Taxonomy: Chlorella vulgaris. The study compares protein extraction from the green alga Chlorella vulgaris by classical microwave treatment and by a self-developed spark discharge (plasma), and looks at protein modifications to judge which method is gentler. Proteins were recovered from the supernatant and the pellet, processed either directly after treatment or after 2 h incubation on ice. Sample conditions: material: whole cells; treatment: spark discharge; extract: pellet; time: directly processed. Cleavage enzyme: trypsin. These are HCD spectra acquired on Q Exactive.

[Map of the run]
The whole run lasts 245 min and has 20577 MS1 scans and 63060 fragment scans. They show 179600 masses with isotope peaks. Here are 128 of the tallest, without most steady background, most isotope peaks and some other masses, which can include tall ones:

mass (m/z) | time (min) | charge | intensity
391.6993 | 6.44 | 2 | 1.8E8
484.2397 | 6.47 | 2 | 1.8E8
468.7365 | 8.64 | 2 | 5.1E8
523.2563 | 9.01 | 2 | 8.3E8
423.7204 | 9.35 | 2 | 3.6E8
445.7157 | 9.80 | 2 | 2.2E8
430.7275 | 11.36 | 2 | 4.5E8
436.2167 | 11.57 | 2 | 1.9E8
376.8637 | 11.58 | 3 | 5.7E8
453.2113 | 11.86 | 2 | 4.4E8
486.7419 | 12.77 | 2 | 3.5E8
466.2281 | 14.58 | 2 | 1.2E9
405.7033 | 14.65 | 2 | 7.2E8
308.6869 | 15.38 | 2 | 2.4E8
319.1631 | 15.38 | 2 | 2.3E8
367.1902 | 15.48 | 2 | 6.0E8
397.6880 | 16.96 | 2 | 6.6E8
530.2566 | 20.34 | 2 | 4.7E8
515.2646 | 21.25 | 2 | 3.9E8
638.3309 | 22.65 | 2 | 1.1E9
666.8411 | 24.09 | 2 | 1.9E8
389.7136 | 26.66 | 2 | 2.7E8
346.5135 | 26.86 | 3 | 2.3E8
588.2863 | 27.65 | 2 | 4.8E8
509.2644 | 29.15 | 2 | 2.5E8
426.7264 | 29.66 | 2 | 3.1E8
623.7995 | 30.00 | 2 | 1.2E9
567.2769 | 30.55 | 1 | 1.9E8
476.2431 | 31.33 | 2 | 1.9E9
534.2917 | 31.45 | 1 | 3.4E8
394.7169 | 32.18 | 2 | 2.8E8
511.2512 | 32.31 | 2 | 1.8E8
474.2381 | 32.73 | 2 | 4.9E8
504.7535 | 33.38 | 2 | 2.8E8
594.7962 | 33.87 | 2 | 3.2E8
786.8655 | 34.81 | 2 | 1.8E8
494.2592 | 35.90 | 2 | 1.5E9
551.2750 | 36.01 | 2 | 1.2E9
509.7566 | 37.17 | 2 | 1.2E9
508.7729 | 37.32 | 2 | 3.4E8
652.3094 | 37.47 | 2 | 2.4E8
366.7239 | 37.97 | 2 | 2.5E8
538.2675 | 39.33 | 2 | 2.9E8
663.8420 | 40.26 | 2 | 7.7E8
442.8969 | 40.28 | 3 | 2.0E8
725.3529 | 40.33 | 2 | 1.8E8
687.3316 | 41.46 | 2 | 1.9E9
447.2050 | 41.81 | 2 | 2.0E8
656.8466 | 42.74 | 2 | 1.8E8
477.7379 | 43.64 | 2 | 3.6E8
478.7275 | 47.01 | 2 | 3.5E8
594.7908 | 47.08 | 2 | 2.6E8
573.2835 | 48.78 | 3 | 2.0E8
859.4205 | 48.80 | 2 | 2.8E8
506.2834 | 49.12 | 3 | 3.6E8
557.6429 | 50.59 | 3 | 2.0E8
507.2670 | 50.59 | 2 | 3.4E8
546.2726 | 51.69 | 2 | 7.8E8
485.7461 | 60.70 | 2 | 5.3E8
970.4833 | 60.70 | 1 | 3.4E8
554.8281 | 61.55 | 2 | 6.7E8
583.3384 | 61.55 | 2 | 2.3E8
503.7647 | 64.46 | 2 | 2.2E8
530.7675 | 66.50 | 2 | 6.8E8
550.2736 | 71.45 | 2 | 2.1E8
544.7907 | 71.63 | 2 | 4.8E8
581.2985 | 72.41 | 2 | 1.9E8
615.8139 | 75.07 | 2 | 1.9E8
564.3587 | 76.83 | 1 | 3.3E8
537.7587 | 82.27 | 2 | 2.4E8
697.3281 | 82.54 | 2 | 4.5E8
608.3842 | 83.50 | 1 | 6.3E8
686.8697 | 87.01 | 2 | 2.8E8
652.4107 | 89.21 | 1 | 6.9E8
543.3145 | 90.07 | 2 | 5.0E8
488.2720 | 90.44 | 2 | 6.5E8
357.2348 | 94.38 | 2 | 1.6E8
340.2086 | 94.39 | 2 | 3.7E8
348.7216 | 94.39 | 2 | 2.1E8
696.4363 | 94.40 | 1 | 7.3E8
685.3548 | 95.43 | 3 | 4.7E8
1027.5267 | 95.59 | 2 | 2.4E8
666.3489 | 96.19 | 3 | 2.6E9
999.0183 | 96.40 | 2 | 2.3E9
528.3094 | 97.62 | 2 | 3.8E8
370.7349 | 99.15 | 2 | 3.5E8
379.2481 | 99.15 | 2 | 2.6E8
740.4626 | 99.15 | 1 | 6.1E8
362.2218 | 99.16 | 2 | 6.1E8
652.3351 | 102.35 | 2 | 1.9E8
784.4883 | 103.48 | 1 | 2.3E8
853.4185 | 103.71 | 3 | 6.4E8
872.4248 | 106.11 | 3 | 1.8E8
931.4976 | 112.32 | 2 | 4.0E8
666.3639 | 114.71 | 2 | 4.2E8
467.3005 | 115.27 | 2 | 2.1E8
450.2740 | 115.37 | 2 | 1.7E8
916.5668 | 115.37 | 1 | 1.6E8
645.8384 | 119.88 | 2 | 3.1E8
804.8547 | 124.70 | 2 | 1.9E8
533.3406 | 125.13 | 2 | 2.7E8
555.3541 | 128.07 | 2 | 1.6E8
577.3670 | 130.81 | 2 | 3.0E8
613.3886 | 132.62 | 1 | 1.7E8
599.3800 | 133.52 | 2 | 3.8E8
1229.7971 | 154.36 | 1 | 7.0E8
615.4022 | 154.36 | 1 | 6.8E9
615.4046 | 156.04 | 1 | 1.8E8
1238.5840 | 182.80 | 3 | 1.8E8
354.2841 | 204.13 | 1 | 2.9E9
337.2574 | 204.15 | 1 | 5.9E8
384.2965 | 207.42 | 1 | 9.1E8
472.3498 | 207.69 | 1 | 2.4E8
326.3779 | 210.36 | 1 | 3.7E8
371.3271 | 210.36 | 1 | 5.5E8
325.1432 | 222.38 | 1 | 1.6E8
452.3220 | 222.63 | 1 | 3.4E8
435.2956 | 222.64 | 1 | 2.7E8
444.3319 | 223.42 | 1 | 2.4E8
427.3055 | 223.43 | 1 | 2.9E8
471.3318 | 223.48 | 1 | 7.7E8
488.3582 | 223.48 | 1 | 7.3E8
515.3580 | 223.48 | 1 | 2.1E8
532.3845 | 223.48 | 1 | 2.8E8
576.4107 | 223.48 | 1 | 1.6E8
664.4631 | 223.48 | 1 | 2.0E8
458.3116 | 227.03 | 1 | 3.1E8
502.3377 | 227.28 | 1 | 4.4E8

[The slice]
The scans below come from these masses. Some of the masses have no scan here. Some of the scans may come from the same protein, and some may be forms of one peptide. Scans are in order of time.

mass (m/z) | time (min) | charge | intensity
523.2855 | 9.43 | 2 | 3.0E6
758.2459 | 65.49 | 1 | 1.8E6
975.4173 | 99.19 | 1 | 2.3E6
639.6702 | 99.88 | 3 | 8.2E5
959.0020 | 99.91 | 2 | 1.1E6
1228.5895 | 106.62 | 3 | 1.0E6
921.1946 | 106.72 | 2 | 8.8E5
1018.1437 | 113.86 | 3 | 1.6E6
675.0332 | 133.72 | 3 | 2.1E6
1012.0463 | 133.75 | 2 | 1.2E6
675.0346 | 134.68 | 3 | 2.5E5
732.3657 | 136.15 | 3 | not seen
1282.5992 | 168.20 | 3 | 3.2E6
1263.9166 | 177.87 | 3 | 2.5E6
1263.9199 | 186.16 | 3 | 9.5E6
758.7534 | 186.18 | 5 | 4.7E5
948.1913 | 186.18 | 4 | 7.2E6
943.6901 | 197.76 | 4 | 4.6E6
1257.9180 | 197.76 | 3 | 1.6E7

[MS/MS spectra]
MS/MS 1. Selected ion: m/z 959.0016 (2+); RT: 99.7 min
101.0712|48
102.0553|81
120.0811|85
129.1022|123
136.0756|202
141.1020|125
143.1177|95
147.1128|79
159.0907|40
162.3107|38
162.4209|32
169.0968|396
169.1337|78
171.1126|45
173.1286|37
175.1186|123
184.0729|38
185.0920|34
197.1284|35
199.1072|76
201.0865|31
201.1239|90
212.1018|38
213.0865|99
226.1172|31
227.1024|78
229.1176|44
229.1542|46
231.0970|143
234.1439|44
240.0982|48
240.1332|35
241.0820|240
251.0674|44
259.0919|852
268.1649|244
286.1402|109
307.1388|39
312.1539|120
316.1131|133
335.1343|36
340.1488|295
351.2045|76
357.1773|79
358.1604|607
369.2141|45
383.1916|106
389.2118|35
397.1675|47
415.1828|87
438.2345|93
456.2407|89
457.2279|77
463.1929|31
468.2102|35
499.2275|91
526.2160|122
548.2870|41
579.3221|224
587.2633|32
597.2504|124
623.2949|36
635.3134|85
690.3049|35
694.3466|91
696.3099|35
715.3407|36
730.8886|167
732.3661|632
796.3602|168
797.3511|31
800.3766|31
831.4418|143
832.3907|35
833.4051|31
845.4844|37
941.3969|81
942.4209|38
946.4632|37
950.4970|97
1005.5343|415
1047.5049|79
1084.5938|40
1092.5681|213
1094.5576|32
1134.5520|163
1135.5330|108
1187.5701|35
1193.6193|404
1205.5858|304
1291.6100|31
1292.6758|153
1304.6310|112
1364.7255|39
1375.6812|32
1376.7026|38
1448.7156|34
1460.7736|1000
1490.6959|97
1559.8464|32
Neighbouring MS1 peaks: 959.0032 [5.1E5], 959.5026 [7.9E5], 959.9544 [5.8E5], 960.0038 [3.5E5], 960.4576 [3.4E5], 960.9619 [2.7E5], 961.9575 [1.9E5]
Best match: EEVVPAVTSPTIDAAYVR 99%
Matched peaks:
- 175.1186: y1
- 579.3221: y5
- 694.3466: y6
- 1005.5343: y9
- 1092.5681: y10
- 1193.6193: y11
- 1292.6758: y12
- 1460.7736: y14
- 730.8886: y14^2
- 1559.8464: y15
- 259.0919: b2
- 358.1604: b3
- 457.2279: b4
- 241.0820: b2-H2O
- 340.1488: b3-H2O
- 102.0553: a1
- 231.0970: a2
- 141.1020: internal-PA-CO
- 143.1177: internal-AV-CO
- 169.0968: internal-PA
- 169.1337: internal-VP-CO
- 171.1126: internal-AV
- 173.1286: internal-VT-CO
- 185.0920: internal-SP
- 197.1284: internal-VP
- 199.1072: internal-PT
- 201.1239: internal-VT
- 229.1176: internal-EV
- 268.1649: internal-VPA
- 286.1402: internal-TSP
- 369.2141: internal-PAVT
- 456.2407: internal-PAVTS
- 136.0756: imm Y
Probable co-eluting peptide: EEGLDAVASTDVPSWQSK/2 at m/z 959.95, with y1 147.1128, y2 234.1439, b3 316.1131, y5 635.3134, y6 732.3661, y8 946.4632, y9 1047.5049, y13 1375.6812

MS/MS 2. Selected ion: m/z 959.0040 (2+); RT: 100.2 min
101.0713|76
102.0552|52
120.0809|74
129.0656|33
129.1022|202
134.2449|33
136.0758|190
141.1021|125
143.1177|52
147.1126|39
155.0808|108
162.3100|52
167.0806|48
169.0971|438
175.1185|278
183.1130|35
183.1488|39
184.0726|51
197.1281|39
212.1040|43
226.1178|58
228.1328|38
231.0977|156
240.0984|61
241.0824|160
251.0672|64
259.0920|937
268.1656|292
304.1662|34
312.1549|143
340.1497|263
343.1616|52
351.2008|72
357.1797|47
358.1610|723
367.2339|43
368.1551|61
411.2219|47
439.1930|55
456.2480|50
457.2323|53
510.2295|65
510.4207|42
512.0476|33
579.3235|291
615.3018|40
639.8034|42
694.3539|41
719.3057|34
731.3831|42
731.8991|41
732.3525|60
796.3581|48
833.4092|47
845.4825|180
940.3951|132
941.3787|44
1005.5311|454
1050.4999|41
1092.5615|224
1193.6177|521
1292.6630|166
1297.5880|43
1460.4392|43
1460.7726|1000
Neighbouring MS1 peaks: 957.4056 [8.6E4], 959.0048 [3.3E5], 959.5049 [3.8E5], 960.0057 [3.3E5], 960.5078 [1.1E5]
The same precursor as scan 1. Shared peaks include that scan's y1, y5, y6, y9, y10, y11, y12 and y14.
Best match: EEVVPAVTSPTIDAAYVR 99%
Matched peaks:
- 175.1185: y1
- 579.3235: y5
- 694.3539: y6
- 1005.5311: y9
- 1092.5615: y10
- 1193.6177: y11
- 1292.6630: y12
- 1460.7726: y14
- 259.0920: b2
- 358.1610: b3
- 457.2323: b4
- 241.0824: b2-H2O
- 340.1497: b3-H2O
- 102.0552: a1
- 231.0977: a2
- 141.1021: internal-PA-CO
- 169.0971: internal-PA
- 197.1281: internal-VP
- 268.1656: internal-VPA
- 367.2339: internal-VVPA
- 456.2480: internal-PAVTS
- 136.0758: imm Y

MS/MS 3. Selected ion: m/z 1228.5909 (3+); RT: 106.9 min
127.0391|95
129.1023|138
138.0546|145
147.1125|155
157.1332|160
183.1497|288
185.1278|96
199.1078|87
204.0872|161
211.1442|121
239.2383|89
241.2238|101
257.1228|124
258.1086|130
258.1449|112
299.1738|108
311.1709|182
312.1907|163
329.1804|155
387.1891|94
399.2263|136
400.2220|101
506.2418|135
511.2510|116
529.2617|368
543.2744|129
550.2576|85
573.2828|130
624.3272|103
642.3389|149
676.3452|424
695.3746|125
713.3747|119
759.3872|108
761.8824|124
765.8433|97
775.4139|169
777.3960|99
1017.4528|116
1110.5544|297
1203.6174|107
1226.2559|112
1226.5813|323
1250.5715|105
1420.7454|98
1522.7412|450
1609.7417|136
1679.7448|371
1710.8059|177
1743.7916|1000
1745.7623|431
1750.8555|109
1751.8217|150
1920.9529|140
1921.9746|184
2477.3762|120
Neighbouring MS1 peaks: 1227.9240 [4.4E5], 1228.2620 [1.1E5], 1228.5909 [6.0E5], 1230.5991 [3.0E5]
Best match: LASETKEEEQQQEETPITSPTVDATYVGLTEEK isolated at M+3 90%
Matched peaks:
- 147.1125: y1
- 506.2418: y4
- 676.3452: y6
- 775.4139: y7
- 1110.5544: y10
- 1522.7412: y14
- 761.8824: y14^2
- 1710.8059: y16
- 1920.9529: y18
- 185.1278: b2
- 759.3872: b7
- 1017.4528: b9
- 765.8433: b13^2
- 129.1023: y1-H2O
- 258.1449: y2-H2O
- 387.1891: y3-H2O
- 511.2510: y9-H2O^2
- 157.1332: a2
- 312.1907: internal-TPI

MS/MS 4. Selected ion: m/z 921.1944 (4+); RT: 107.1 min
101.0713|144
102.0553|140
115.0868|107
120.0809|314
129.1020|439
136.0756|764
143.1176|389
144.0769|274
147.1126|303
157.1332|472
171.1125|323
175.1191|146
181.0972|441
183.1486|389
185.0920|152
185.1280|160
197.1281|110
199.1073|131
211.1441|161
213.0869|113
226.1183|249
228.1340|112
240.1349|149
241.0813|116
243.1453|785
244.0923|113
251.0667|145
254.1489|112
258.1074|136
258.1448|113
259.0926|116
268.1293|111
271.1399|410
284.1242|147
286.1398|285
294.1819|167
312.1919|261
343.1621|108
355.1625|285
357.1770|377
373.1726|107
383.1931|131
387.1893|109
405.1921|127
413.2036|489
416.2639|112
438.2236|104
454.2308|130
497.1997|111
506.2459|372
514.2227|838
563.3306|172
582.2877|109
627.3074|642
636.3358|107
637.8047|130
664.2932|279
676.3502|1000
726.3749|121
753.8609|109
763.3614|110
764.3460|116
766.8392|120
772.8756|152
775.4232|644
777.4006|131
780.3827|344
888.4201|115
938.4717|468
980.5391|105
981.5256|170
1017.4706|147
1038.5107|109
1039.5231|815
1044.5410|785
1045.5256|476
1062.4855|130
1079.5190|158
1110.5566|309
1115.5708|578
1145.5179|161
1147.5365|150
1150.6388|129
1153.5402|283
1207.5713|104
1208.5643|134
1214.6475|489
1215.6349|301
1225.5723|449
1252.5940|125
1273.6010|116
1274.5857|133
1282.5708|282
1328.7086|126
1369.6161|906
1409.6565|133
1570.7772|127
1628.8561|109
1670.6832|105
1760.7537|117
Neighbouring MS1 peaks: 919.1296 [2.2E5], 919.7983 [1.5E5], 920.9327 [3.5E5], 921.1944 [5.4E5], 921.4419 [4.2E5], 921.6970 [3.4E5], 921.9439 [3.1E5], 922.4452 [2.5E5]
Best match: LASETKEEEQQQEETPITSPTVDATYVGLTEEK isolated at M+1 90%
Matched peaks:
- 147.1126: y1
- 405.1921: y3
- 506.2459: y4
- 676.3502: y6
- 775.4232: y7
- 938.4717: y8
- 1039.5231: y9
- 1110.5566: y10
- 1225.5723: y11
- 185.1280: b2
- 888.4201: b8
- 1017.4706: b9
- 1145.5179: b10
- 1273.6010: b11
- 1760.7537: b15
- 129.1020: y1-H2O
- 258.1448: y2-H2O
- 387.1893: y3-H2O
- 1207.5713: y11-H2O
- 1208.5643: y11-NH3
- 254.1489: b3-H2O
- 383.1931: b4-H2O
- 157.1332: a2
- 268.1293: internal-TSP-H2O
- 286.1398: internal-TSP
- 312.1919: internal-TPI
- 514.2227: internal-EQQQ
- 101.0713: imm Q
- 102.0553: imm E
- 136.0756: imm Y

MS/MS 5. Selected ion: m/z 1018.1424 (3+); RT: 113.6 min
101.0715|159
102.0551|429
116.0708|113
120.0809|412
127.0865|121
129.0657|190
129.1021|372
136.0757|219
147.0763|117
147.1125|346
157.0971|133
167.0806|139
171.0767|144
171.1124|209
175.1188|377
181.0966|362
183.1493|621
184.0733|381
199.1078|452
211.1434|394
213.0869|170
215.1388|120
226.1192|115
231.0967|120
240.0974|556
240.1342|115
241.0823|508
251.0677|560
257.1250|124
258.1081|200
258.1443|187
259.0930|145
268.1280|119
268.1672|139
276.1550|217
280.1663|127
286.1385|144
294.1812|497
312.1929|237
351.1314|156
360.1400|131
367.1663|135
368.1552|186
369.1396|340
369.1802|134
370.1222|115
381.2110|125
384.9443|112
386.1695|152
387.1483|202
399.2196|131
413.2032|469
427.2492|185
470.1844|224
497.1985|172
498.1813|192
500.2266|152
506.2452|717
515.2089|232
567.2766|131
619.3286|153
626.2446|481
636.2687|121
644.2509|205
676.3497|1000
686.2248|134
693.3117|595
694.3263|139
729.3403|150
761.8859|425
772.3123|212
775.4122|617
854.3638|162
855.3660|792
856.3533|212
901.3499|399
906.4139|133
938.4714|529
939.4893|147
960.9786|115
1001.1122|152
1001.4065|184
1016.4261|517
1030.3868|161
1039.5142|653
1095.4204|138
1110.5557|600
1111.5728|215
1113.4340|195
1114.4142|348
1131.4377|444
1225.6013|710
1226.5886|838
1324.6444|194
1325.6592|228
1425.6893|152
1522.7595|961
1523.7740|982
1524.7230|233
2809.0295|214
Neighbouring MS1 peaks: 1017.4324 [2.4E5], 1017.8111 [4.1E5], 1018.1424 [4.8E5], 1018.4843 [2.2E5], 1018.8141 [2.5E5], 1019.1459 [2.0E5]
Best match: EEEQQQEETPITSPTVDATYVGLTEEK isolated at M+1 98%
Matched peaks:
- 147.1125: y1
- 276.1550: y2
- 506.2452: y4
- 619.3286: y5
- 676.3497: y6
- 775.4122: y7
- 938.4714: y8
- 1039.5142: y9
- 1110.5557: y10
- 1225.6013: y11
- 1324.6444: y12
- 1425.6893: y13
- 1522.7595: y14
- 761.8859: y14^2
- 960.9786: y18^2
- 259.0930: b2
- 644.2509: b5
- 772.3123: b6
- 901.3499: b7
- 1030.3868: b8
- 1131.4377: b9
- 129.1021: y1-H2O
- 258.1443: y2-H2O
- 241.0823: b2-H2O
- 370.1222: b3-H2O
- 498.1813: b4-H2O
- 626.2446: b5-H2O
- 1113.4340: b9-H2O
- 1114.4142: b9-NH3
- 102.0551: a1
- 231.0967: a2
- 360.1400: a3
- 157.0971: internal-VG
- 171.1124: internal-GL
- 181.0966: internal-TP-H2O
- 183.1493: internal-PI-CO
- 199.1078: internal-TP
- 211.1434: internal-PI
- 215.1388: internal-IT
- 240.0974: internal-EQ-H2O
- 257.1250: internal-QQ
- 258.1081: internal-EQ
- 268.1280: internal-TSP-H2O
- 286.1385: internal-TSP
- 294.1812: internal-TPI-H2O
- 312.1929: internal-TPI
- 369.1396: internal-EEQ-H2O
- 387.1483: internal-EEQ
- 399.2196: internal-PITS
- 413.2032: internal-PTVD
- 515.2089: internal-EEQQ
- 101.0715: imm Q
- 136.0757: imm Y
- 1325.6592: y12 isotope
- 1523.7740: y14 isotope

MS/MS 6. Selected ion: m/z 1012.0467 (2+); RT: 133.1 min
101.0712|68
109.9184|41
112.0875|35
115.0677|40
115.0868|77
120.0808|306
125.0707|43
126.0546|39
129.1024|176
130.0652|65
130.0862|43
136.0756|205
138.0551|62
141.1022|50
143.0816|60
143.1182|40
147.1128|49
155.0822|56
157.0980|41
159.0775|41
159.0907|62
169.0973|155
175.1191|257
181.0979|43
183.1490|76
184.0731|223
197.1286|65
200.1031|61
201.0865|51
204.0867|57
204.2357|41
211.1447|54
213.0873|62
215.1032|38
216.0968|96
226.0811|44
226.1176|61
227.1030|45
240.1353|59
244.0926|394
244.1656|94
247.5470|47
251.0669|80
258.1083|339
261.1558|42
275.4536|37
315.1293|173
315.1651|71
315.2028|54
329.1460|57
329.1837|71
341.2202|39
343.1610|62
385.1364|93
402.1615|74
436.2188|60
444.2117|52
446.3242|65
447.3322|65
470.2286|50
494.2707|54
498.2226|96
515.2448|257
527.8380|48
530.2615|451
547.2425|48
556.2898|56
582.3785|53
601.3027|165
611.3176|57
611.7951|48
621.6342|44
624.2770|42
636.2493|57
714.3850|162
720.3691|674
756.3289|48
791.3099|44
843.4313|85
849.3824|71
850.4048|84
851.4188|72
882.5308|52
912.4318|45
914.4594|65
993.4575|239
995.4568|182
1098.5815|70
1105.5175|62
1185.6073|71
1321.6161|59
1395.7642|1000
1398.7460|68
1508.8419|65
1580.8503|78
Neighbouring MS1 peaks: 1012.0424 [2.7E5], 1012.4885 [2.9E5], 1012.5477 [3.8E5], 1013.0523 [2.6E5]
Best match: LSNEALPLSALAELAPGNSR 99%
Matched peaks:
- 175.1191: y1
- 530.2615: y5
- 601.3027: y6
- 714.3850: y7
- 843.4313: y8
- 914.4594: y9
- 1098.5815: y11
- 1185.6073: y12
- 1395.7642: y14
- 1508.8419: y15
- 315.1651: b3
- 444.2117: b4
- 515.2448: b5
- 498.2226: b5-NH3
- 226.1176: internal-APG
- 315.1293: internal-NEA
- 402.1615: internal-SNEA
- 112.0875: imm R-NH3

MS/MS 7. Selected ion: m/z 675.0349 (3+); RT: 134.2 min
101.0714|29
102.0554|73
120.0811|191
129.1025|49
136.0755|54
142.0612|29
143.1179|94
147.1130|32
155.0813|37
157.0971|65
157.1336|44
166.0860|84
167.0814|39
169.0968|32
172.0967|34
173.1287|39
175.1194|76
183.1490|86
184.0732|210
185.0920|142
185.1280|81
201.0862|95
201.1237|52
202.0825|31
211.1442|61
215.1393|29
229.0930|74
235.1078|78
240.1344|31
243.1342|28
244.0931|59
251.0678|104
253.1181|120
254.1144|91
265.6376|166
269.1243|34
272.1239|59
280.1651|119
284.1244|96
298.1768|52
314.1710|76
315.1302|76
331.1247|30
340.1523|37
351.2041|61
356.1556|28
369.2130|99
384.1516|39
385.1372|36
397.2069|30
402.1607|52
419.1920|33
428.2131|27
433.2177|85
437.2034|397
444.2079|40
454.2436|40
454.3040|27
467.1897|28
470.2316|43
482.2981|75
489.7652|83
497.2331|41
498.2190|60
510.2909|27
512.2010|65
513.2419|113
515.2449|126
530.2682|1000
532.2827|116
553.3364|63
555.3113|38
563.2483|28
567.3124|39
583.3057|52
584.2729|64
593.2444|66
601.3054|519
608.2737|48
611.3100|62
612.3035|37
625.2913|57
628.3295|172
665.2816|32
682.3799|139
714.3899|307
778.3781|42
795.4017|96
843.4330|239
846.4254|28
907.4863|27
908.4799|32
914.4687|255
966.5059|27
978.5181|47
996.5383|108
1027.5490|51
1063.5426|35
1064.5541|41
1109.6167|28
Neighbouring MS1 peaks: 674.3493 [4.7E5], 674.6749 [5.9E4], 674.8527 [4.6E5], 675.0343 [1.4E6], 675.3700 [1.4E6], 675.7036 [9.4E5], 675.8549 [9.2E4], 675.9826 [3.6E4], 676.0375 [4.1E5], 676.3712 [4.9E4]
Same neutral mass as scan 6, in a different charge state. Recurring here: that scan's b4, b5, y1, y5, y6, y7, y8 and y9.
Best match: LSNEALPLSALAELAPGNSR 99%
Matched peaks:
- 175.1194: y1
- 433.2177: y4
- 530.2682: y5
- 265.6376: y5^2
- 601.3054: y6
- 714.3899: y7
- 843.4330: y8
- 914.4687: y9
- 1027.5490: y10
- 201.1237: b2
- 444.2079: b4
- 515.2449: b5
- 628.3295: b6
- 996.5383: b10
- 1109.6167: b11
- 513.2419: y5-NH3
- 584.2729: y6-NH3
- 497.2331: b5-H2O
- 498.2190: b5-NH3
- 611.3100: b6-NH3
- 907.4863: b9-H2O
- 908.4799: b9-NH3
- 978.5181: b10-H2O
- 173.1287: a2
- 155.0813: internal-PG
- 157.1336: internal-AL-CO
- 169.0968: internal-AP
- 183.1490: internal-LP-CO
- 184.0732: internal-SN-H2O
- 185.1280: internal-AL
- 201.0862: internal-EA
- 202.0825: internal-SN
- 211.1442: internal-LP
- 215.1393: internal-EL-CO
- 243.1342: internal-EL
- 244.0931: internal-NE
- 269.1243: internal-PGN
- 280.1651: internal-PLS-H2O
- 298.1768: internal-PLS
- 314.1710: internal-EAL
- 315.1302: internal-NEA
- 331.1247: internal-SNE
- 356.1556: internal-PGNS
- 369.2130: internal-PLSA
- 402.1607: internal-SNEA
- 428.2131: internal-NEAL
- 482.2981: internal-PLSAL
- 553.3364: internal-PLSALA
- 102.0554: imm E

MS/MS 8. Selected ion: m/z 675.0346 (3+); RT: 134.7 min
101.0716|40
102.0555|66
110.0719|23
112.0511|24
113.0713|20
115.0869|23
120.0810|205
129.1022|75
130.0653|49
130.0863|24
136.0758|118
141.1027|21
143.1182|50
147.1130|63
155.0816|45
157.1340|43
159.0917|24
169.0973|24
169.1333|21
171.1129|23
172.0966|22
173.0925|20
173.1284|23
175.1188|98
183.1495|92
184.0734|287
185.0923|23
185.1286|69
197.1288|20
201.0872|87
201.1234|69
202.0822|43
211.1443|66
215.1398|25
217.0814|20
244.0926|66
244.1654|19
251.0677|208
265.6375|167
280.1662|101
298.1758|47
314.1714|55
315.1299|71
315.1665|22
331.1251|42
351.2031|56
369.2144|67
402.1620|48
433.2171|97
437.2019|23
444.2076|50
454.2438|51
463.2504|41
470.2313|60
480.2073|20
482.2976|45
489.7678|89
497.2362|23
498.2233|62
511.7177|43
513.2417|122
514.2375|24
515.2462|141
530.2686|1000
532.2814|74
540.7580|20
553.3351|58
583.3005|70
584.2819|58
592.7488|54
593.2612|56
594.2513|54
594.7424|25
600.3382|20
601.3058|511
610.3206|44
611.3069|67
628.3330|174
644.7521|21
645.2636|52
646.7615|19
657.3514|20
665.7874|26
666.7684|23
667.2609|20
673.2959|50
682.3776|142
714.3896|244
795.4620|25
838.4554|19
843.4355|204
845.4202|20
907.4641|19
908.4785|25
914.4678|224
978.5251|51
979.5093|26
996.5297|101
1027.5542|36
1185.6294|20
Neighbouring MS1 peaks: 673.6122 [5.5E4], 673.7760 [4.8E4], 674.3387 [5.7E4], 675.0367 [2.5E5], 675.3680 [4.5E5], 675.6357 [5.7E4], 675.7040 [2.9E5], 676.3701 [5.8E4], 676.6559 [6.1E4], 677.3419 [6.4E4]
The same precursor as scan 7. The peaks in common include that scan's y4, y5, y5^2, y6, y7, y8, y9 and y10.
Best match: LSNEALPLSALAELAPGNSR 99%
Matched peaks:
- 175.1188: y1
- 433.2171: y4
- 530.2686: y5
- 265.6375: y5^2
- 601.3058: y6
- 714.3896: y7
- 843.4355: y8
- 914.4678: y9
- 1027.5542: y10
- 1185.6294: y12
- 201.1234: b2
- 315.1665: b3
- 444.2076: b4
- 515.2462: b5
- 628.3330: b6
- 996.5297: b10
- 513.2417: y5-NH3
- 583.3005: y6-H2O
- 584.2819: y6-NH3
- 497.2362: b5-H2O
- 498.2233: b5-NH3
- 610.3206: b6-H2O
- 611.3069: b6-NH3
- 908.4785: b9-NH3
- 978.5251: b10-H2O
- 979.5093: b10-NH3
- 173.1284: a2
- 600.3382: a6
- 141.1027: internal-AP-CO
- 155.0816: internal-PG
- 157.1340: internal-AL-CO
- 169.0973: internal-AP
- 173.0925: internal-EA-CO
- 183.1495: internal-LP-CO
- 184.0734: internal-SN-H2O
- 185.1286: internal-AL
- 201.0872: internal-EA
- 202.0822: internal-SN
- 211.1443: internal-LP
- 244.0926: internal-NE
- 280.1662: internal-PLS-H2O
- 298.1758: internal-PLS
- 314.1714: internal-EAL
- 315.1299: internal-NEA
- 331.1251: internal-SNE
- 369.2144: internal-PLSA
- 402.1620: internal-SNEA
- 482.2976: internal-PLSAL
- 553.3351: internal-PLSALA
- 102.0555: imm E

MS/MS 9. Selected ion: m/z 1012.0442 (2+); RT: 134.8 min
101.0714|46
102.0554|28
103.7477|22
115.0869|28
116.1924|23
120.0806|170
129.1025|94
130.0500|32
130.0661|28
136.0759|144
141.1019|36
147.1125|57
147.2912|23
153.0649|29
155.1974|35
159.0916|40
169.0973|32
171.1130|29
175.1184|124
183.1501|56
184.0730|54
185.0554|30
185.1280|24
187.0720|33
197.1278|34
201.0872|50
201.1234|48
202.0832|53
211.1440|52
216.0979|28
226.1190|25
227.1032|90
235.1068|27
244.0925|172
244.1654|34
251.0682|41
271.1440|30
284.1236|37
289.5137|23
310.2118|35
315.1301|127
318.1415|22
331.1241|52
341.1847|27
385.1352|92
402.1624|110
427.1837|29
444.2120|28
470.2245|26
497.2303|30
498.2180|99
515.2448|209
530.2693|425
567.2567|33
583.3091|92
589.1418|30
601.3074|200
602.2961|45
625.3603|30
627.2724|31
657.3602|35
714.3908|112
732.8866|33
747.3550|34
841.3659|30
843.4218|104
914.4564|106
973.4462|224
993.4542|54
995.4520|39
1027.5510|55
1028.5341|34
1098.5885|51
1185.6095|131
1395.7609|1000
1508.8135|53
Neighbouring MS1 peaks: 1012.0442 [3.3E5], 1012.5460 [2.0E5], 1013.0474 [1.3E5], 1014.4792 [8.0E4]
The same precursor as scan 6, but 2 min later. The peaks in common include that scan's y6, y7, y8, y9, y11, y12, y14 and y15.
Best match: LSNEALPLSALAELAPGNSR 99%
Matched peaks:
- 175.1184: y1
- 530.2693: y5
- 601.3074: y6
- 714.3908: y7
- 843.4218: y8
- 914.4564: y9
- 1027.5510: y10
- 1098.5885: y11
- 1185.6095: y12
- 1395.7609: y14
- 1508.8135: y15
- 201.1234: b2
- 444.2120: b4
- 515.2448: b5
- 427.1837: b4-NH3
- 497.2303: b5-H2O
- 498.2180: b5-NH3
- 141.1019: internal-AP-CO
- 169.0973: internal-AP
- 183.1501: internal-LP-CO
- 184.0730: internal-SN-H2O
- 185.1280: internal-AL
- 201.0872: internal-EA
- 202.0832: internal-SN
- 211.1440: internal-LP
- 216.0979: internal-NE-CO
- 226.1190: internal-APG
- 244.0925: internal-NE
- 315.1301: internal-NEA
- 331.1241: internal-SNE
- 402.1624: internal-SNEA
- 102.0554: imm E

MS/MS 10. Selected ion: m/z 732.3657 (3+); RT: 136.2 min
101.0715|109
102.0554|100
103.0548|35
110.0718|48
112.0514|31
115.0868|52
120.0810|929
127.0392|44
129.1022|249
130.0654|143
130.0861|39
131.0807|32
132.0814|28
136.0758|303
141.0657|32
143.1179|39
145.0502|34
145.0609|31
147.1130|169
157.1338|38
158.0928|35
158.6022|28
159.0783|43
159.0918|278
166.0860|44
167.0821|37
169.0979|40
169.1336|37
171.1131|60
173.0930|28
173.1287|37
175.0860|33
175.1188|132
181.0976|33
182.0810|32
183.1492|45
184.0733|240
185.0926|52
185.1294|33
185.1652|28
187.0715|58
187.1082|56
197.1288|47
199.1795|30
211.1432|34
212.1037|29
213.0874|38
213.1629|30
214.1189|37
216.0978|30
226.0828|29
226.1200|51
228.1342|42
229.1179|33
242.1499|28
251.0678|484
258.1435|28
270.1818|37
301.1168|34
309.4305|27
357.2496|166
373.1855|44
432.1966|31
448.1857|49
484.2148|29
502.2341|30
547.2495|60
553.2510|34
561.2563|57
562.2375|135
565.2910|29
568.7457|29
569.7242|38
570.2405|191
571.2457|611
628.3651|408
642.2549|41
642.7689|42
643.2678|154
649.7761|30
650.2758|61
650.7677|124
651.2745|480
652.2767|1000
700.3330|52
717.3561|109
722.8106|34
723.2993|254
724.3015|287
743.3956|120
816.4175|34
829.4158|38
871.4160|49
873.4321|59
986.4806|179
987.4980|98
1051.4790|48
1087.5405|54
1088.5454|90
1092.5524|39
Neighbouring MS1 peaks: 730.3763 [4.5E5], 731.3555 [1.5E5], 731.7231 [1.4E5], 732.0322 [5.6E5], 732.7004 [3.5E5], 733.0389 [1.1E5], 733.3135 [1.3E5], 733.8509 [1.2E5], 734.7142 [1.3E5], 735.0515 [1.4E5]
Best match: FGENVAVVGSFTGWDPSSPLK isolated at M+1 99%
Matched peaks:
- 147.1130: y1
- 357.2496: y3
- 628.3651: y6
- 743.3956: y7
- 986.4806: y9
- 1087.5405: y10
- 448.1857: b4
- 547.2495: b5
- 717.3561: b7
- 816.4175: b8
- 873.4321: b9
- 129.1022: y1-H2O
- 130.0861: y1-NH3
- 700.3330: b7-NH3
- 270.1818: internal-VAV
- 102.0554: imm E
- 120.0810: imm F
- 159.0918: imm W
- 1088.5454: y10 isotope

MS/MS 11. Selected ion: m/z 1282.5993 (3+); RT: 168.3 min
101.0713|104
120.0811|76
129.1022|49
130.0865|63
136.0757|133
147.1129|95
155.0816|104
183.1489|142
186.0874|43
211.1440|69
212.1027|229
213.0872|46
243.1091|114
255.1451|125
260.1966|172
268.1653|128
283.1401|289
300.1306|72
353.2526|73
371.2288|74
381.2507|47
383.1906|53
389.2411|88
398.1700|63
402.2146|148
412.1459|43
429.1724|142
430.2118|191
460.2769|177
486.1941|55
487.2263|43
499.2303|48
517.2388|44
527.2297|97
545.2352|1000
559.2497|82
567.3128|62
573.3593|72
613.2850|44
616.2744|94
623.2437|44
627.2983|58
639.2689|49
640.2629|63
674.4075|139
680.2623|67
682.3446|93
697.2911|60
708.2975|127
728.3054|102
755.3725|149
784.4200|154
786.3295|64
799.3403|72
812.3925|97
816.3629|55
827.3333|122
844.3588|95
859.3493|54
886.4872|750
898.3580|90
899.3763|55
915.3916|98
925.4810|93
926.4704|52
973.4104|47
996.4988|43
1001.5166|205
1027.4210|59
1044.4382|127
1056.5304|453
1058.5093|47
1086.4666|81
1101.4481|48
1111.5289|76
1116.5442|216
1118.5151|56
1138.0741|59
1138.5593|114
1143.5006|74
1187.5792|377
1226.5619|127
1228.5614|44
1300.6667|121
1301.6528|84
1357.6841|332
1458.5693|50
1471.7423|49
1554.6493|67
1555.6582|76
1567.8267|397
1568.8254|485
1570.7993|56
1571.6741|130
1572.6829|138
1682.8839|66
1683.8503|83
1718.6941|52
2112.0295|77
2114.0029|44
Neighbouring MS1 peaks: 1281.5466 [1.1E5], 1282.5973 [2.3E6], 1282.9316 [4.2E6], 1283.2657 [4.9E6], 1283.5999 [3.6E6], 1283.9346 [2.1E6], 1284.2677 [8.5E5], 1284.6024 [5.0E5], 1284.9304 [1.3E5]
Best match: ANGE[+57.0215]GPGGFAEGQDNLYPGGAFDPLGLADDPDTLAELK 35%; or [+57.0215]-ANGEGPGGFAEGQDNLYPGGAFDPLGLADDPDTLAELK 10%
Matched peaks (first sequence):
- 147.1129: y1
- 260.1966: y2
- 389.2411: y3
- 460.2769: y4
- 573.3593: y5
- 674.4075: y6
- 886.4872: y8
- 1001.5166: y9
- 1116.5442: y10
- 1187.5792: y11
- 1300.6667: y12
- 1357.6841: y13
- 1567.8267: y15
- 784.4200: y15^2
- 1056.5304: y21^2
- 186.0874: b2
- 243.1091: b3
- 429.1724: b4
- 486.1941: b5
- 640.2629: b7
- 697.2911: b8
- 844.3588: b9
- 915.3916: b10
- 1044.4382: b11
- 1571.6741: b16
- 129.1022: y1-H2O
- 130.0865: y1-NH3
- 371.2288: y3-H2O
- 412.1459: b4-NH3
- 623.2437: b7-NH3
- 680.2623: b8-NH3
- 827.3333: b9-NH3
- 1027.4210: b11-NH3
- 1554.6493: b16-NH3
- 816.3629: a9
- 155.0816: internal-GP
- 183.1489: internal-PL-CO
- 211.1440: internal-PL
- 212.1027: internal-GPG
- 213.0872: internal-DP
- 268.1653: internal-PLG
- 283.1401: internal-PGGA
- 381.2507: internal-PLGL
- 383.1906: internal-DPLG
- 398.1700: internal-GE[+57.0215]GP
- 430.2118: internal-PGGFA
- 545.2352: internal-PGGAFD
- 559.2497: internal-PGGFAE
- 567.3128: internal-PLGLAD
- 627.2983: internal-PDTLAE
- 101.0713: imm Q
- 120.0811: imm F
- 136.0757: imm Y
- 1555.6582: b16-NH3 isotope
- 1568.8254: y15 isotope
- 1572.6829: b16 isotope

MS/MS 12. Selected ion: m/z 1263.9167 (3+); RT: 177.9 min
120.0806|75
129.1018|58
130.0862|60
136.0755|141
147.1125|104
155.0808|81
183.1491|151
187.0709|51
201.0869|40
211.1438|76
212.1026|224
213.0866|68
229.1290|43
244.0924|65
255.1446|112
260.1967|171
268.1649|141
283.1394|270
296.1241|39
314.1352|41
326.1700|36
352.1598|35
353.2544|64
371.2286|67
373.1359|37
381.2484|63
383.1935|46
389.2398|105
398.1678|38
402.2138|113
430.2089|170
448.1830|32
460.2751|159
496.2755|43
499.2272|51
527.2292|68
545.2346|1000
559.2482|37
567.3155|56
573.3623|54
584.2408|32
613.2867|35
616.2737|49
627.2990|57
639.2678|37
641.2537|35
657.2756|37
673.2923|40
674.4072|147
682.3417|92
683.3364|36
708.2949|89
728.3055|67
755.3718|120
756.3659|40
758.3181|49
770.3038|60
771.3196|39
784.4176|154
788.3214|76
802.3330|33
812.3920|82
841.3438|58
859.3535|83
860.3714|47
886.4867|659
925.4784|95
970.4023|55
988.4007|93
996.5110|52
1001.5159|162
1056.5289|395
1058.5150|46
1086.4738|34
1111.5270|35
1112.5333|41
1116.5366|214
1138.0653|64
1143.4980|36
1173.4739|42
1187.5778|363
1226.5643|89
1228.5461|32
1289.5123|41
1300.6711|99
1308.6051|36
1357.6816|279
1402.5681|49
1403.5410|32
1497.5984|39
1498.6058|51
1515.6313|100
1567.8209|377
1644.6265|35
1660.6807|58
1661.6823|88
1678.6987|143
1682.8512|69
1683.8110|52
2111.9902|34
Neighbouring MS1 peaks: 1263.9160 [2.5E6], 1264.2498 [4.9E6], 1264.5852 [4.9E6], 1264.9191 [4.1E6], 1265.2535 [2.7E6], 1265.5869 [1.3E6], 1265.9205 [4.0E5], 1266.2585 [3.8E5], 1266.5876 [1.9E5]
Best match: AN[+0.9840]GEGPGGFAEGQDNLYPGGAFDPLGLADDPDTLAELK 95%
Matched peaks:
- 147.1125: y1
- 260.1967: y2
- 389.2398: y3
- 460.2751: y4
- 573.3623: y5
- 674.4072: y6
- 886.4867: y8
- 1001.5159: y9
- 1116.5366: y10
- 1187.5778: y11
- 1300.6711: y12
- 1357.6816: y13
- 1567.8209: y15
- 784.4176: y15^2
- 1682.8512: y16
- 1056.5289: y21^2
- 1138.0653: y22^2
- 187.0709: b2
- 244.0924: b3
- 373.1359: b4
- 641.2537: b8
- 788.3214: b9
- 859.3535: b10
- 988.4007: b11
- 1173.4739: b13
- 1515.6313: b16
- 1678.6987: b17
- 129.1018: y1-H2O
- 130.0862: y1-NH3
- 371.2286: y3-H2O
- 770.3038: b9-H2O
- 841.3438: b10-H2O
- 1498.6058: b16-NH3
- 1660.6807: b17-H2O
- 1661.6823: b17-NH3
- 155.0808: internal-GP
- 183.1491: internal-PL-CO
- 201.0869: internal-AE
- 211.1438: internal-PL
- 212.1026: internal-GPG
- 213.0866: internal-DP
- 268.1649: internal-PLG
- 283.1394: internal-PGGA
- 296.1241: internal-PDT-H2O
- 314.1352: internal-PDT
- 326.1700: internal-DPL
- 381.2484: internal-PLGL
- 383.1935: internal-DPLG
- 430.2089: internal-PGGFA
- 545.2346: internal-PGGAFD
- 559.2482: internal-PGGFAE
- 567.3155: internal-PLGLAD
- 627.2990: internal-PDTLAE
- 120.0806: imm F
- 136.0755: imm Y

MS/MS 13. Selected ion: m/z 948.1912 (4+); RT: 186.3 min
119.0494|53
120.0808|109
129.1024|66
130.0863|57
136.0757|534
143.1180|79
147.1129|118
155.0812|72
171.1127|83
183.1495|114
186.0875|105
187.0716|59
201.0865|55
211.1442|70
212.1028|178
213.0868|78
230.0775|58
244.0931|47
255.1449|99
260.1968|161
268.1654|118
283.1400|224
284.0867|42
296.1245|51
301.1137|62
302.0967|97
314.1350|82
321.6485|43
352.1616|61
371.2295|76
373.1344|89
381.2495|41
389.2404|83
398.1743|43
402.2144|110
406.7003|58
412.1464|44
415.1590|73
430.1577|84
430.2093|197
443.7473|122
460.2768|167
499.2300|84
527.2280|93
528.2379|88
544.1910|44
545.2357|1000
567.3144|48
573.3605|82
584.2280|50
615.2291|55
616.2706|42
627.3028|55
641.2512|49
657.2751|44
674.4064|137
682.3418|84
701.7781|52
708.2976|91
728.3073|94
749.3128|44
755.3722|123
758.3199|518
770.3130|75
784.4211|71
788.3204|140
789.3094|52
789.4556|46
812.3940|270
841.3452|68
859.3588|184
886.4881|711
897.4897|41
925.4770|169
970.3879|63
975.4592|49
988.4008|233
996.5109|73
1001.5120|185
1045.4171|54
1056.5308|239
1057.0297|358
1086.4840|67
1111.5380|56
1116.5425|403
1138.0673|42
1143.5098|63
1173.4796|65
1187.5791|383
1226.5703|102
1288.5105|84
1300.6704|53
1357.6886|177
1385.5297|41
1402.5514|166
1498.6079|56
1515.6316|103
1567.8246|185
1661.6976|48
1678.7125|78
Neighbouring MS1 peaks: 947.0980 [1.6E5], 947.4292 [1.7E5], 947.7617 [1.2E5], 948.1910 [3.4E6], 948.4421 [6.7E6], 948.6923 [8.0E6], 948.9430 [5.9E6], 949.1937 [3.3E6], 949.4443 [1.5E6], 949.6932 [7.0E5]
Same neutral mass as scan 12, at another charge, but 8 min later. The peaks in common include scan 12's y10, y11, y12, y13, y15, y15^2, y21^2 and y22^2.
Best match: AN[+0.9840]GEGPGGFAEGQDNLYPGGAFDPLGLADDPDTLAELK 95%
Matched peaks:
- 147.1129: y1
- 260.1968: y2
- 389.2404: y3
- 460.2768: y4
- 573.3605: y5
- 674.4064: y6
- 886.4881: y8
- 443.7473: y8^2
- 1001.5120: y9
- 1116.5425: y10
- 1187.5791: y11
- 1300.6704: y12
- 1357.6886: y13
- 1567.8246: y15
- 784.4211: y15^2
- 1056.5308: y21^2
- 1138.0673: y22^2
- 187.0716: b2
- 244.0931: b3
- 373.1344: b4
- 430.1577: b5
- 584.2280: b7
- 641.2512: b8
- 788.3204: b9
- 859.3588: b10
- 988.4008: b11
- 1045.4171: b12
- 1173.4796: b13
- 1288.5105: b14
- 1402.5514: b15
- 1515.6316: b16
- 1678.7125: b17
- 129.1024: y1-H2O
- 130.0863: y1-NH3
- 371.2295: y3-H2O
- 412.1464: b5-H2O
- 770.3130: b9-H2O
- 841.3452: b10-H2O
- 970.3879: b11-H2O
- 1385.5297: b15-NH3
- 1498.6079: b16-NH3
- 143.1180: internal-LG-CO
- 155.0812: internal-GP
- 171.1127: internal-LG
- 183.1495: internal-PL-CO
- 186.0875: internal-GQ
- 201.0865: internal-AE
- 211.1442: internal-PL
- 212.1028: internal-GPG
- 213.0868: internal-DP
- 230.0775: internal-DN
- 268.1654: internal-PLG
- 283.1400: internal-PGGA
- 284.0867: internal-N[+0.9840]GE-H2O
- 296.1245: internal-PDT-H2O
- 301.1137: internal-GQD
- 302.0967: internal-N[+0.9840]GE
- 314.1350: internal-PDT
- 381.2495: internal-PLGL
- 415.1590: internal-GQDN
- 430.2093: internal-PGGFA
- 545.2357: internal-PGGAFD
- 567.3144: internal-PLGLAD
- 627.3028: internal-PDTLAE
- 120.0808: imm F
- 136.0757: imm Y
- 1057.0297: y21^2 isotope

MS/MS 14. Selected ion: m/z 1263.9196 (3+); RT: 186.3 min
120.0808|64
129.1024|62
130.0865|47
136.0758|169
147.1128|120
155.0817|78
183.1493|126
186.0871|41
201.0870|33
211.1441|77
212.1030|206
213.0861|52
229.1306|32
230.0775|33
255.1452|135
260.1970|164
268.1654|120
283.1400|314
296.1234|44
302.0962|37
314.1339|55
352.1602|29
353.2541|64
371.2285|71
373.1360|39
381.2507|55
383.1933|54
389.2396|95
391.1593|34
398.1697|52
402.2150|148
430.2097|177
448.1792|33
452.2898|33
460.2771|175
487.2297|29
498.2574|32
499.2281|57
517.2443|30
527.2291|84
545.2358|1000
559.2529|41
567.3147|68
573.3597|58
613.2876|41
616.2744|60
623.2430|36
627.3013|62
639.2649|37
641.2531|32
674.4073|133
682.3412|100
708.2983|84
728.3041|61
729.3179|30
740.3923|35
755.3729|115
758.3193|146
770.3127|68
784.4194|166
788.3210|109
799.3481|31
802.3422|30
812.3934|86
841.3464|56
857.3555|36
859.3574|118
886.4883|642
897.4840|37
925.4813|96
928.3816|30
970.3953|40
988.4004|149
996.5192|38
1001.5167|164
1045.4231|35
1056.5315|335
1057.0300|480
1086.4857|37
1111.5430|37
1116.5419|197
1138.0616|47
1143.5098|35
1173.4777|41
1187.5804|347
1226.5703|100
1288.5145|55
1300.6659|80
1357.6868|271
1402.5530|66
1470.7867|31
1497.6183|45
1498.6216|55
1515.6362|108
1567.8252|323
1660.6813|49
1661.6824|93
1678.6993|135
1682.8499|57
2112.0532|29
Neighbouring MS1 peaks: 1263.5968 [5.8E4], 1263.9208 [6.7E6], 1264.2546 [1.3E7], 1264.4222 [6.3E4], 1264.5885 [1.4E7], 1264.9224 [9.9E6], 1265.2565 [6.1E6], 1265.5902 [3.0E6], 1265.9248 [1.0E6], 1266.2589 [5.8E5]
Same neutral mass as scan 13, at another charge and at about the same time. Shared peaks include that scan's y10, y11, y12, y13, y15, y15^2, y21^2 and y22^2.
Best match: AN[+0.9840]GEGPGGFAEGQDNLYPGGAFDPLGLADDPDTLAELK 75%
Matched peaks:
- 147.1128: y1
- 260.1970: y2
- 389.2396: y3
- 460.2771: y4
- 573.3597: y5
- 674.4073: y6
- 886.4883: y8
- 1001.5167: y9
- 1116.5419: y10
- 1187.5804: y11
- 1300.6659: y12
- 1357.6868: y13
- 1567.8252: y15
- 784.4194: y15^2
- 1682.8499: y16
- 2112.0532: y21
- 1056.5315: y21^2
- 1138.0616: y22^2
- 373.1360: b4
- 641.2531: b8
- 788.3210: b9
- 859.3574: b10
- 988.4004: b11
- 1045.4231: b12
- 1173.4777: b13
- 1288.5145: b14
- 1402.5530: b15
- 1515.6362: b16
- 1678.6993: b17
- 129.1024: y1-H2O
- 130.0865: y1-NH3
- 371.2285: y3-H2O
- 623.2430: b8-H2O
- 770.3127: b9-H2O
- 841.3464: b10-H2O
- 970.3953: b11-H2O
- 1497.6183: b16-H2O
- 1498.6216: b16-NH3
- 1660.6813: b17-H2O
- 1661.6824: b17-NH3
- 155.0817: internal-GP
- 183.1493: internal-PL-CO
- 186.0871: internal-GQ
- 201.0870: internal-AE
- 211.1441: internal-PL
- 212.1030: internal-GPG
- 213.0861: internal-DP
- 230.0775: internal-DN
- 268.1654: internal-PLG
- 283.1400: internal-PGGA
- 296.1234: internal-PDT-H2O
- 302.0962: internal-N[+0.9840]GE
- 314.1339: internal-PDT
- 381.2507: internal-PLGL
- 383.1933: internal-DPLG
- 391.1593: internal-GAFD
- 430.2097: internal-PGGFA
- 452.2898: internal-PLGLA
- 498.2574: internal-PDTLA
- 545.2358: internal-PGGAFD
- 559.2529: internal-PGGFAE
- 567.3147: internal-PLGLAD
- 627.3013: internal-PDTLAE
- 120.0808: imm F
- 136.0758: imm Y
- 1057.0300: y21^2 isotope

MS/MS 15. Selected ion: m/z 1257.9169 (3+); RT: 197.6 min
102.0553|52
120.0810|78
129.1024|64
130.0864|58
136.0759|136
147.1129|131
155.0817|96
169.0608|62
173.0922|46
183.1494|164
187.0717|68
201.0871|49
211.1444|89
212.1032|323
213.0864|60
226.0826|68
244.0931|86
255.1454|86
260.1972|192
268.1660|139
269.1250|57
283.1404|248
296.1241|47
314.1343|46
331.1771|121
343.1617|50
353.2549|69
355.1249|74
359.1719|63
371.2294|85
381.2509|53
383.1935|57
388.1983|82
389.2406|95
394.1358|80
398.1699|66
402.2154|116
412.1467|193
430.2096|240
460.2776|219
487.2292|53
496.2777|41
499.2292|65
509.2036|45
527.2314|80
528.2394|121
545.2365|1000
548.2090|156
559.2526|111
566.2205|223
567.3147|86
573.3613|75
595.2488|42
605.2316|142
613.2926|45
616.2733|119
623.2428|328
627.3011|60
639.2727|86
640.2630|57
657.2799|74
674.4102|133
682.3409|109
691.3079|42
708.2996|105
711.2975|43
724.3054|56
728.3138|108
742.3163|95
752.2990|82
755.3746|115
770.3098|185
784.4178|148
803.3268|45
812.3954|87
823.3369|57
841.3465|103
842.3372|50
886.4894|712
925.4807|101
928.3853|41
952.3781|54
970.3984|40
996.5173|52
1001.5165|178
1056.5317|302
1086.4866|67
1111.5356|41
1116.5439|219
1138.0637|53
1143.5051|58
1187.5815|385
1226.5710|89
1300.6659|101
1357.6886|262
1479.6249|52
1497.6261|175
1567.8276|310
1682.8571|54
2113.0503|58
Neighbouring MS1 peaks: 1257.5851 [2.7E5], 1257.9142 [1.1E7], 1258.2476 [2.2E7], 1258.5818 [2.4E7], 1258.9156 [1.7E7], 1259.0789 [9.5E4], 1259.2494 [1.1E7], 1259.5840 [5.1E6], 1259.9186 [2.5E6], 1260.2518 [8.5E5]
Against scan 12, this peptide measures about 18.00 Da lighter. Recurring here: scan 12's y11, y12, y13, y15, y15^2, y16, y21^2 and y22^2. Moved by the same mass: that scan's b8 to 623.2428, b9 to 770.3098, b10 to 841.3465, b11 to 970.3984, b16 to 1497.6261.
Best match: AN[-17.0265]GEGPGGFAEGQDNLYPGGAFDPLGLADDPDTLAELK 70%
Matched peaks:
- 147.1129: y1
- 260.1972: y2
- 389.2406: y3
- 460.2776: y4
- 573.3613: y5
- 674.4102: y6
- 886.4894: y8
- 1001.5165: y9
- 1116.5439: y10
- 1187.5815: y11
- 1300.6659: y12
- 1357.6886: y13
- 1567.8276: y15
- 784.4178: y15^2
- 1682.8571: y16
- 1056.5317: y21^2
- 1138.0637: y22^2
- 169.0608: b2
- 226.0826: b3
- 355.1249: b4
- 412.1467: b5
- 509.2036: b6
- 566.2205: b7
- 623.2428: b8
- 770.3098: b9
- 841.3465: b10
- 970.3984: b11
- 1497.6261: b16
- 129.1024: y1-H2O
- 130.0864: y1-NH3
- 371.2294: y3-H2O
- 394.1358: b5-H2O
- 548.2090: b7-H2O
- 605.2316: b8-H2O
- 752.2990: b9-H2O
- 823.3369: b10-H2O
- 952.3781: b11-H2O
- 1479.6249: b16-H2O
- 595.2488: a8
- 742.3163: a9
- 155.0817: internal-GP
- 173.0922: internal-AE-CO
- 183.1494: internal-PL-CO
- 187.0717: internal-GE
- 201.0871: internal-AE
- 211.1444: internal-PL
- 212.1032: internal-GPG
- 213.0864: internal-DP
- 244.0931: internal-QD
- 268.1660: internal-PLG
- 269.1250: internal-GPGG
- 283.1404: internal-PGGA
- 296.1241: internal-PDT-H2O
- 314.1343: internal-PDT
- 343.1617: internal-DNL
- 359.1719: internal-PGGF
- 381.2509: internal-PLGL
- 383.1935: internal-DPLG
- 430.2096: internal-PGGFA
- 545.2365: internal-PGGAFD
- 559.2526: internal-PGGFAE
- 567.3147: internal-PLGLAD
- 627.3011: internal-PDTLAE
- 102.0553: imm E
- 120.0810: imm F
- 136.0759: imm Y

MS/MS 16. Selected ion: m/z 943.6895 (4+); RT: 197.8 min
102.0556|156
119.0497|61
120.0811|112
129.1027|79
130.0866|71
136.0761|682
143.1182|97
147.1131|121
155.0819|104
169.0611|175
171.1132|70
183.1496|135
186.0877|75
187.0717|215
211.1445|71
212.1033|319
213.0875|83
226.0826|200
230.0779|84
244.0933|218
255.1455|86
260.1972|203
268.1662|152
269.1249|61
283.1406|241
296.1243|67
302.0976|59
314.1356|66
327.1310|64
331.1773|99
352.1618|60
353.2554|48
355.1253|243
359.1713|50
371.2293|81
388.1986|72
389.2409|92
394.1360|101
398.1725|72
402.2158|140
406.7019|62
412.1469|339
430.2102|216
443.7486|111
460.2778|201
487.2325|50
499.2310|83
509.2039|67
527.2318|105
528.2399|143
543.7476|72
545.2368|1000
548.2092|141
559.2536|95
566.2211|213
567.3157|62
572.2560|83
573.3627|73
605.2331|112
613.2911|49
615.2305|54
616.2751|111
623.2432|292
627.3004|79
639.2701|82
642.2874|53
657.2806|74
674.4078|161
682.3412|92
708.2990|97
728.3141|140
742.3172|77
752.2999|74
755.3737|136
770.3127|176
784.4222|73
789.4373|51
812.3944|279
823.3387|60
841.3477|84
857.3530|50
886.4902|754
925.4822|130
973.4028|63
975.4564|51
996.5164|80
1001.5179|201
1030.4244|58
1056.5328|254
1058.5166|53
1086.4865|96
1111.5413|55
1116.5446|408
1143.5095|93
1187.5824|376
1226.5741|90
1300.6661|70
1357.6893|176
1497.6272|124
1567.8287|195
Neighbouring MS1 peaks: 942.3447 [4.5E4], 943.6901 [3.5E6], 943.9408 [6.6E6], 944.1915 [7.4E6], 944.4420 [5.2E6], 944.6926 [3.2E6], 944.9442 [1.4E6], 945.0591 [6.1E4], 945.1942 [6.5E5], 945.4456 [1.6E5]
Against scan 12, the neutral mass is about 18.00 Da lighter. The peaks in common include that scan's y9, y10, y11, y12, y13, y15, y15^2 and y21^2. Shifted by that mass: that scan's b8 to 623.2432, b9 to 770.3127, b10 to 841.3477, b16 to 1497.6272.
Best match: AN[-17.0265]GEGPGGFAEGQDNLYPGGAFDPLGLADDPDTLAELK 65%
Matched peaks:
- 147.1131: y1
- 260.1972: y2
- 389.2409: y3
- 460.2778: y4
- 573.3627: y5
- 674.4078: y6
- 789.4373: y7
- 886.4902: y8
- 443.7486: y8^2
- 1001.5179: y9
- 1116.5446: y10
- 1187.5824: y11
- 1300.6661: y12
- 1357.6893: y13
- 1567.8287: y15
- 784.4222: y15^2
- 1056.5328: y21^2
- 169.0611: b2
- 226.0826: b3
- 355.1253: b4
- 412.1469: b5
- 509.2039: b6
- 566.2211: b7
- 623.2432: b8
- 770.3127: b9
- 841.3477: b10
- 1497.6272: b16
- 129.1027: y1-H2O
- 130.0866: y1-NH3
- 371.2293: y3-H2O
- 394.1360: b5-H2O
- 548.2092: b7-H2O
- 605.2331: b8-H2O
- 752.2999: b9-H2O
- 823.3387: b10-H2O
- 327.1310: a4
- 742.3172: a9
- 143.1182: internal-LG-CO
- 155.0819: internal-GP
- 171.1132: internal-LG
- 183.1496: internal-PL-CO
- 186.0877: internal-GQ
- 187.0717: internal-GE
- 211.1445: internal-PL
- 212.1033: internal-GPG
- 213.0875: internal-DP
- 230.0779: internal-DN
- 244.0933: internal-QD
- 268.1662: internal-PLG
- 269.1249: internal-GPGG
- 283.1406: internal-PGGA
- 296.1243: internal-PDT-H2O
- 302.0976: internal-ADD
- 314.1356: internal-PDT
- 359.1713: internal-PGGF
- 430.2102: internal-PGGFA
- 545.2368: internal-PGGAFD
- 559.2536: internal-PGGFAE
- 567.3157: internal-PLGLAD
- 627.3004: internal-PDTLAE
- 102.0556: imm E
- 120.0811: imm F
- 136.0761: imm Y

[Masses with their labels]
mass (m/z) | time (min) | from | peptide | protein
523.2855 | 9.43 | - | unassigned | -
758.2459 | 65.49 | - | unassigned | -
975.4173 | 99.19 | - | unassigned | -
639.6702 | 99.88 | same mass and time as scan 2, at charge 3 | EEVVPAVTSPTIDAAYVR | CBM20 domain-containing protein (A0A9D4Z0V3)
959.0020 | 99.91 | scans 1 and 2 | EEVVPAVTSPTIDAAYVR | CBM20 domain-containing protein (A0A9D4Z0V3)
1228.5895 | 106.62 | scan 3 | LASETKEEEQQQEETPITSPTVDATYVGLTEEK isolated at M+3 | CBM20 domain-containing protein (A0A9D4Z0V3)
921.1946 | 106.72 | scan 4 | LASETKEEEQQQEETPITSPTVDATYVGLTEEK isolated at M+1 | CBM20 domain-containing protein (A0A9D4Z0V3)
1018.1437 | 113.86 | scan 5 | EEEQQQEETPITSPTVDATYVGLTEEK isolated at M+1 | CBM20 domain-containing protein (A0A9D4Z0V3)
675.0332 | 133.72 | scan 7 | LSNEALPLSALAELAPGNSR | CBM20 domain-containing protein (A0A9D4Z0V3)
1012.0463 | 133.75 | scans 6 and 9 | LSNEALPLSALAELAPGNSR | CBM20 domain-containing protein (A0A9D4Z0V3)
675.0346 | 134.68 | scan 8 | LSNEALPLSALAELAPGNSR | CBM20 domain-containing protein (A0A9D4Z0V3)
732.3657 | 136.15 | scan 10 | FGENVAVVGSFTGWDPSSPLK isolated at M+1 | CBM20 domain-containing protein (A0A9D4Z0V3)
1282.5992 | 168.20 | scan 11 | ANGE[+57.0215]GPGGFAEGQDNLYPGGAFDPLGLADDPDTLAELK (only a guess) | Chlorophyll a-b binding protein, chloroplastic (A0A9D4YXW0), if the peptide is right
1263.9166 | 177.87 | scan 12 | AN[+0.9840]GEGPGGFAEGQDNLYPGGAFDPLGLADDPDTLAELK | Chlorophyll a-b binding protein, chloroplastic (A0A9D4YXW0)
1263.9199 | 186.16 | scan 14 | AN[+0.9840]GEGPGGFAEGQDNLYPGGAFDPLGLADDPDTLAELK (uncertain) | Chlorophyll a-b binding protein, chloroplastic (A0A9D4YXW0), if the peptide is right
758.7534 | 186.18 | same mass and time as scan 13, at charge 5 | AN[+0.9840]GEGPGGFAEGQDNLYPGGAFDPLGLADDPDTLAELK | Chlorophyll a-b binding protein, chloroplastic (A0A9D4YXW0)
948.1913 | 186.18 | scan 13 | AN[+0.9840]GEGPGGFAEGQDNLYPGGAFDPLGLADDPDTLAELK | Chlorophyll a-b binding protein, chloroplastic (A0A9D4YXW0)
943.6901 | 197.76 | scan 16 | AN[-17.0265]GEGPGGFAEGQDNLYPGGAFDPLGLADDPDTLAELK (uncertain) | Chlorophyll a-b binding protein, chloroplastic (A0A9D4YXW0), if the peptide is right
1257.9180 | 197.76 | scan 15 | AN[-17.0265]GEGPGGFAEGQDNLYPGGAFDPLGLADDPDTLAELK (uncertain) | Chlorophyll a-b binding protein, chloroplastic (A0A9D4YXW0), if the peptide is right

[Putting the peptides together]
- Scans 1, 2, 3, 4, 5, 6, 7, 8, 9 and 10: 5 peptides of CBM20 domain-containing protein (D9Q98_005918, A0A9D4Z0V3). These scans cover residues 67-87, 261-278, 334-366 and 534-553 of its 637 residues.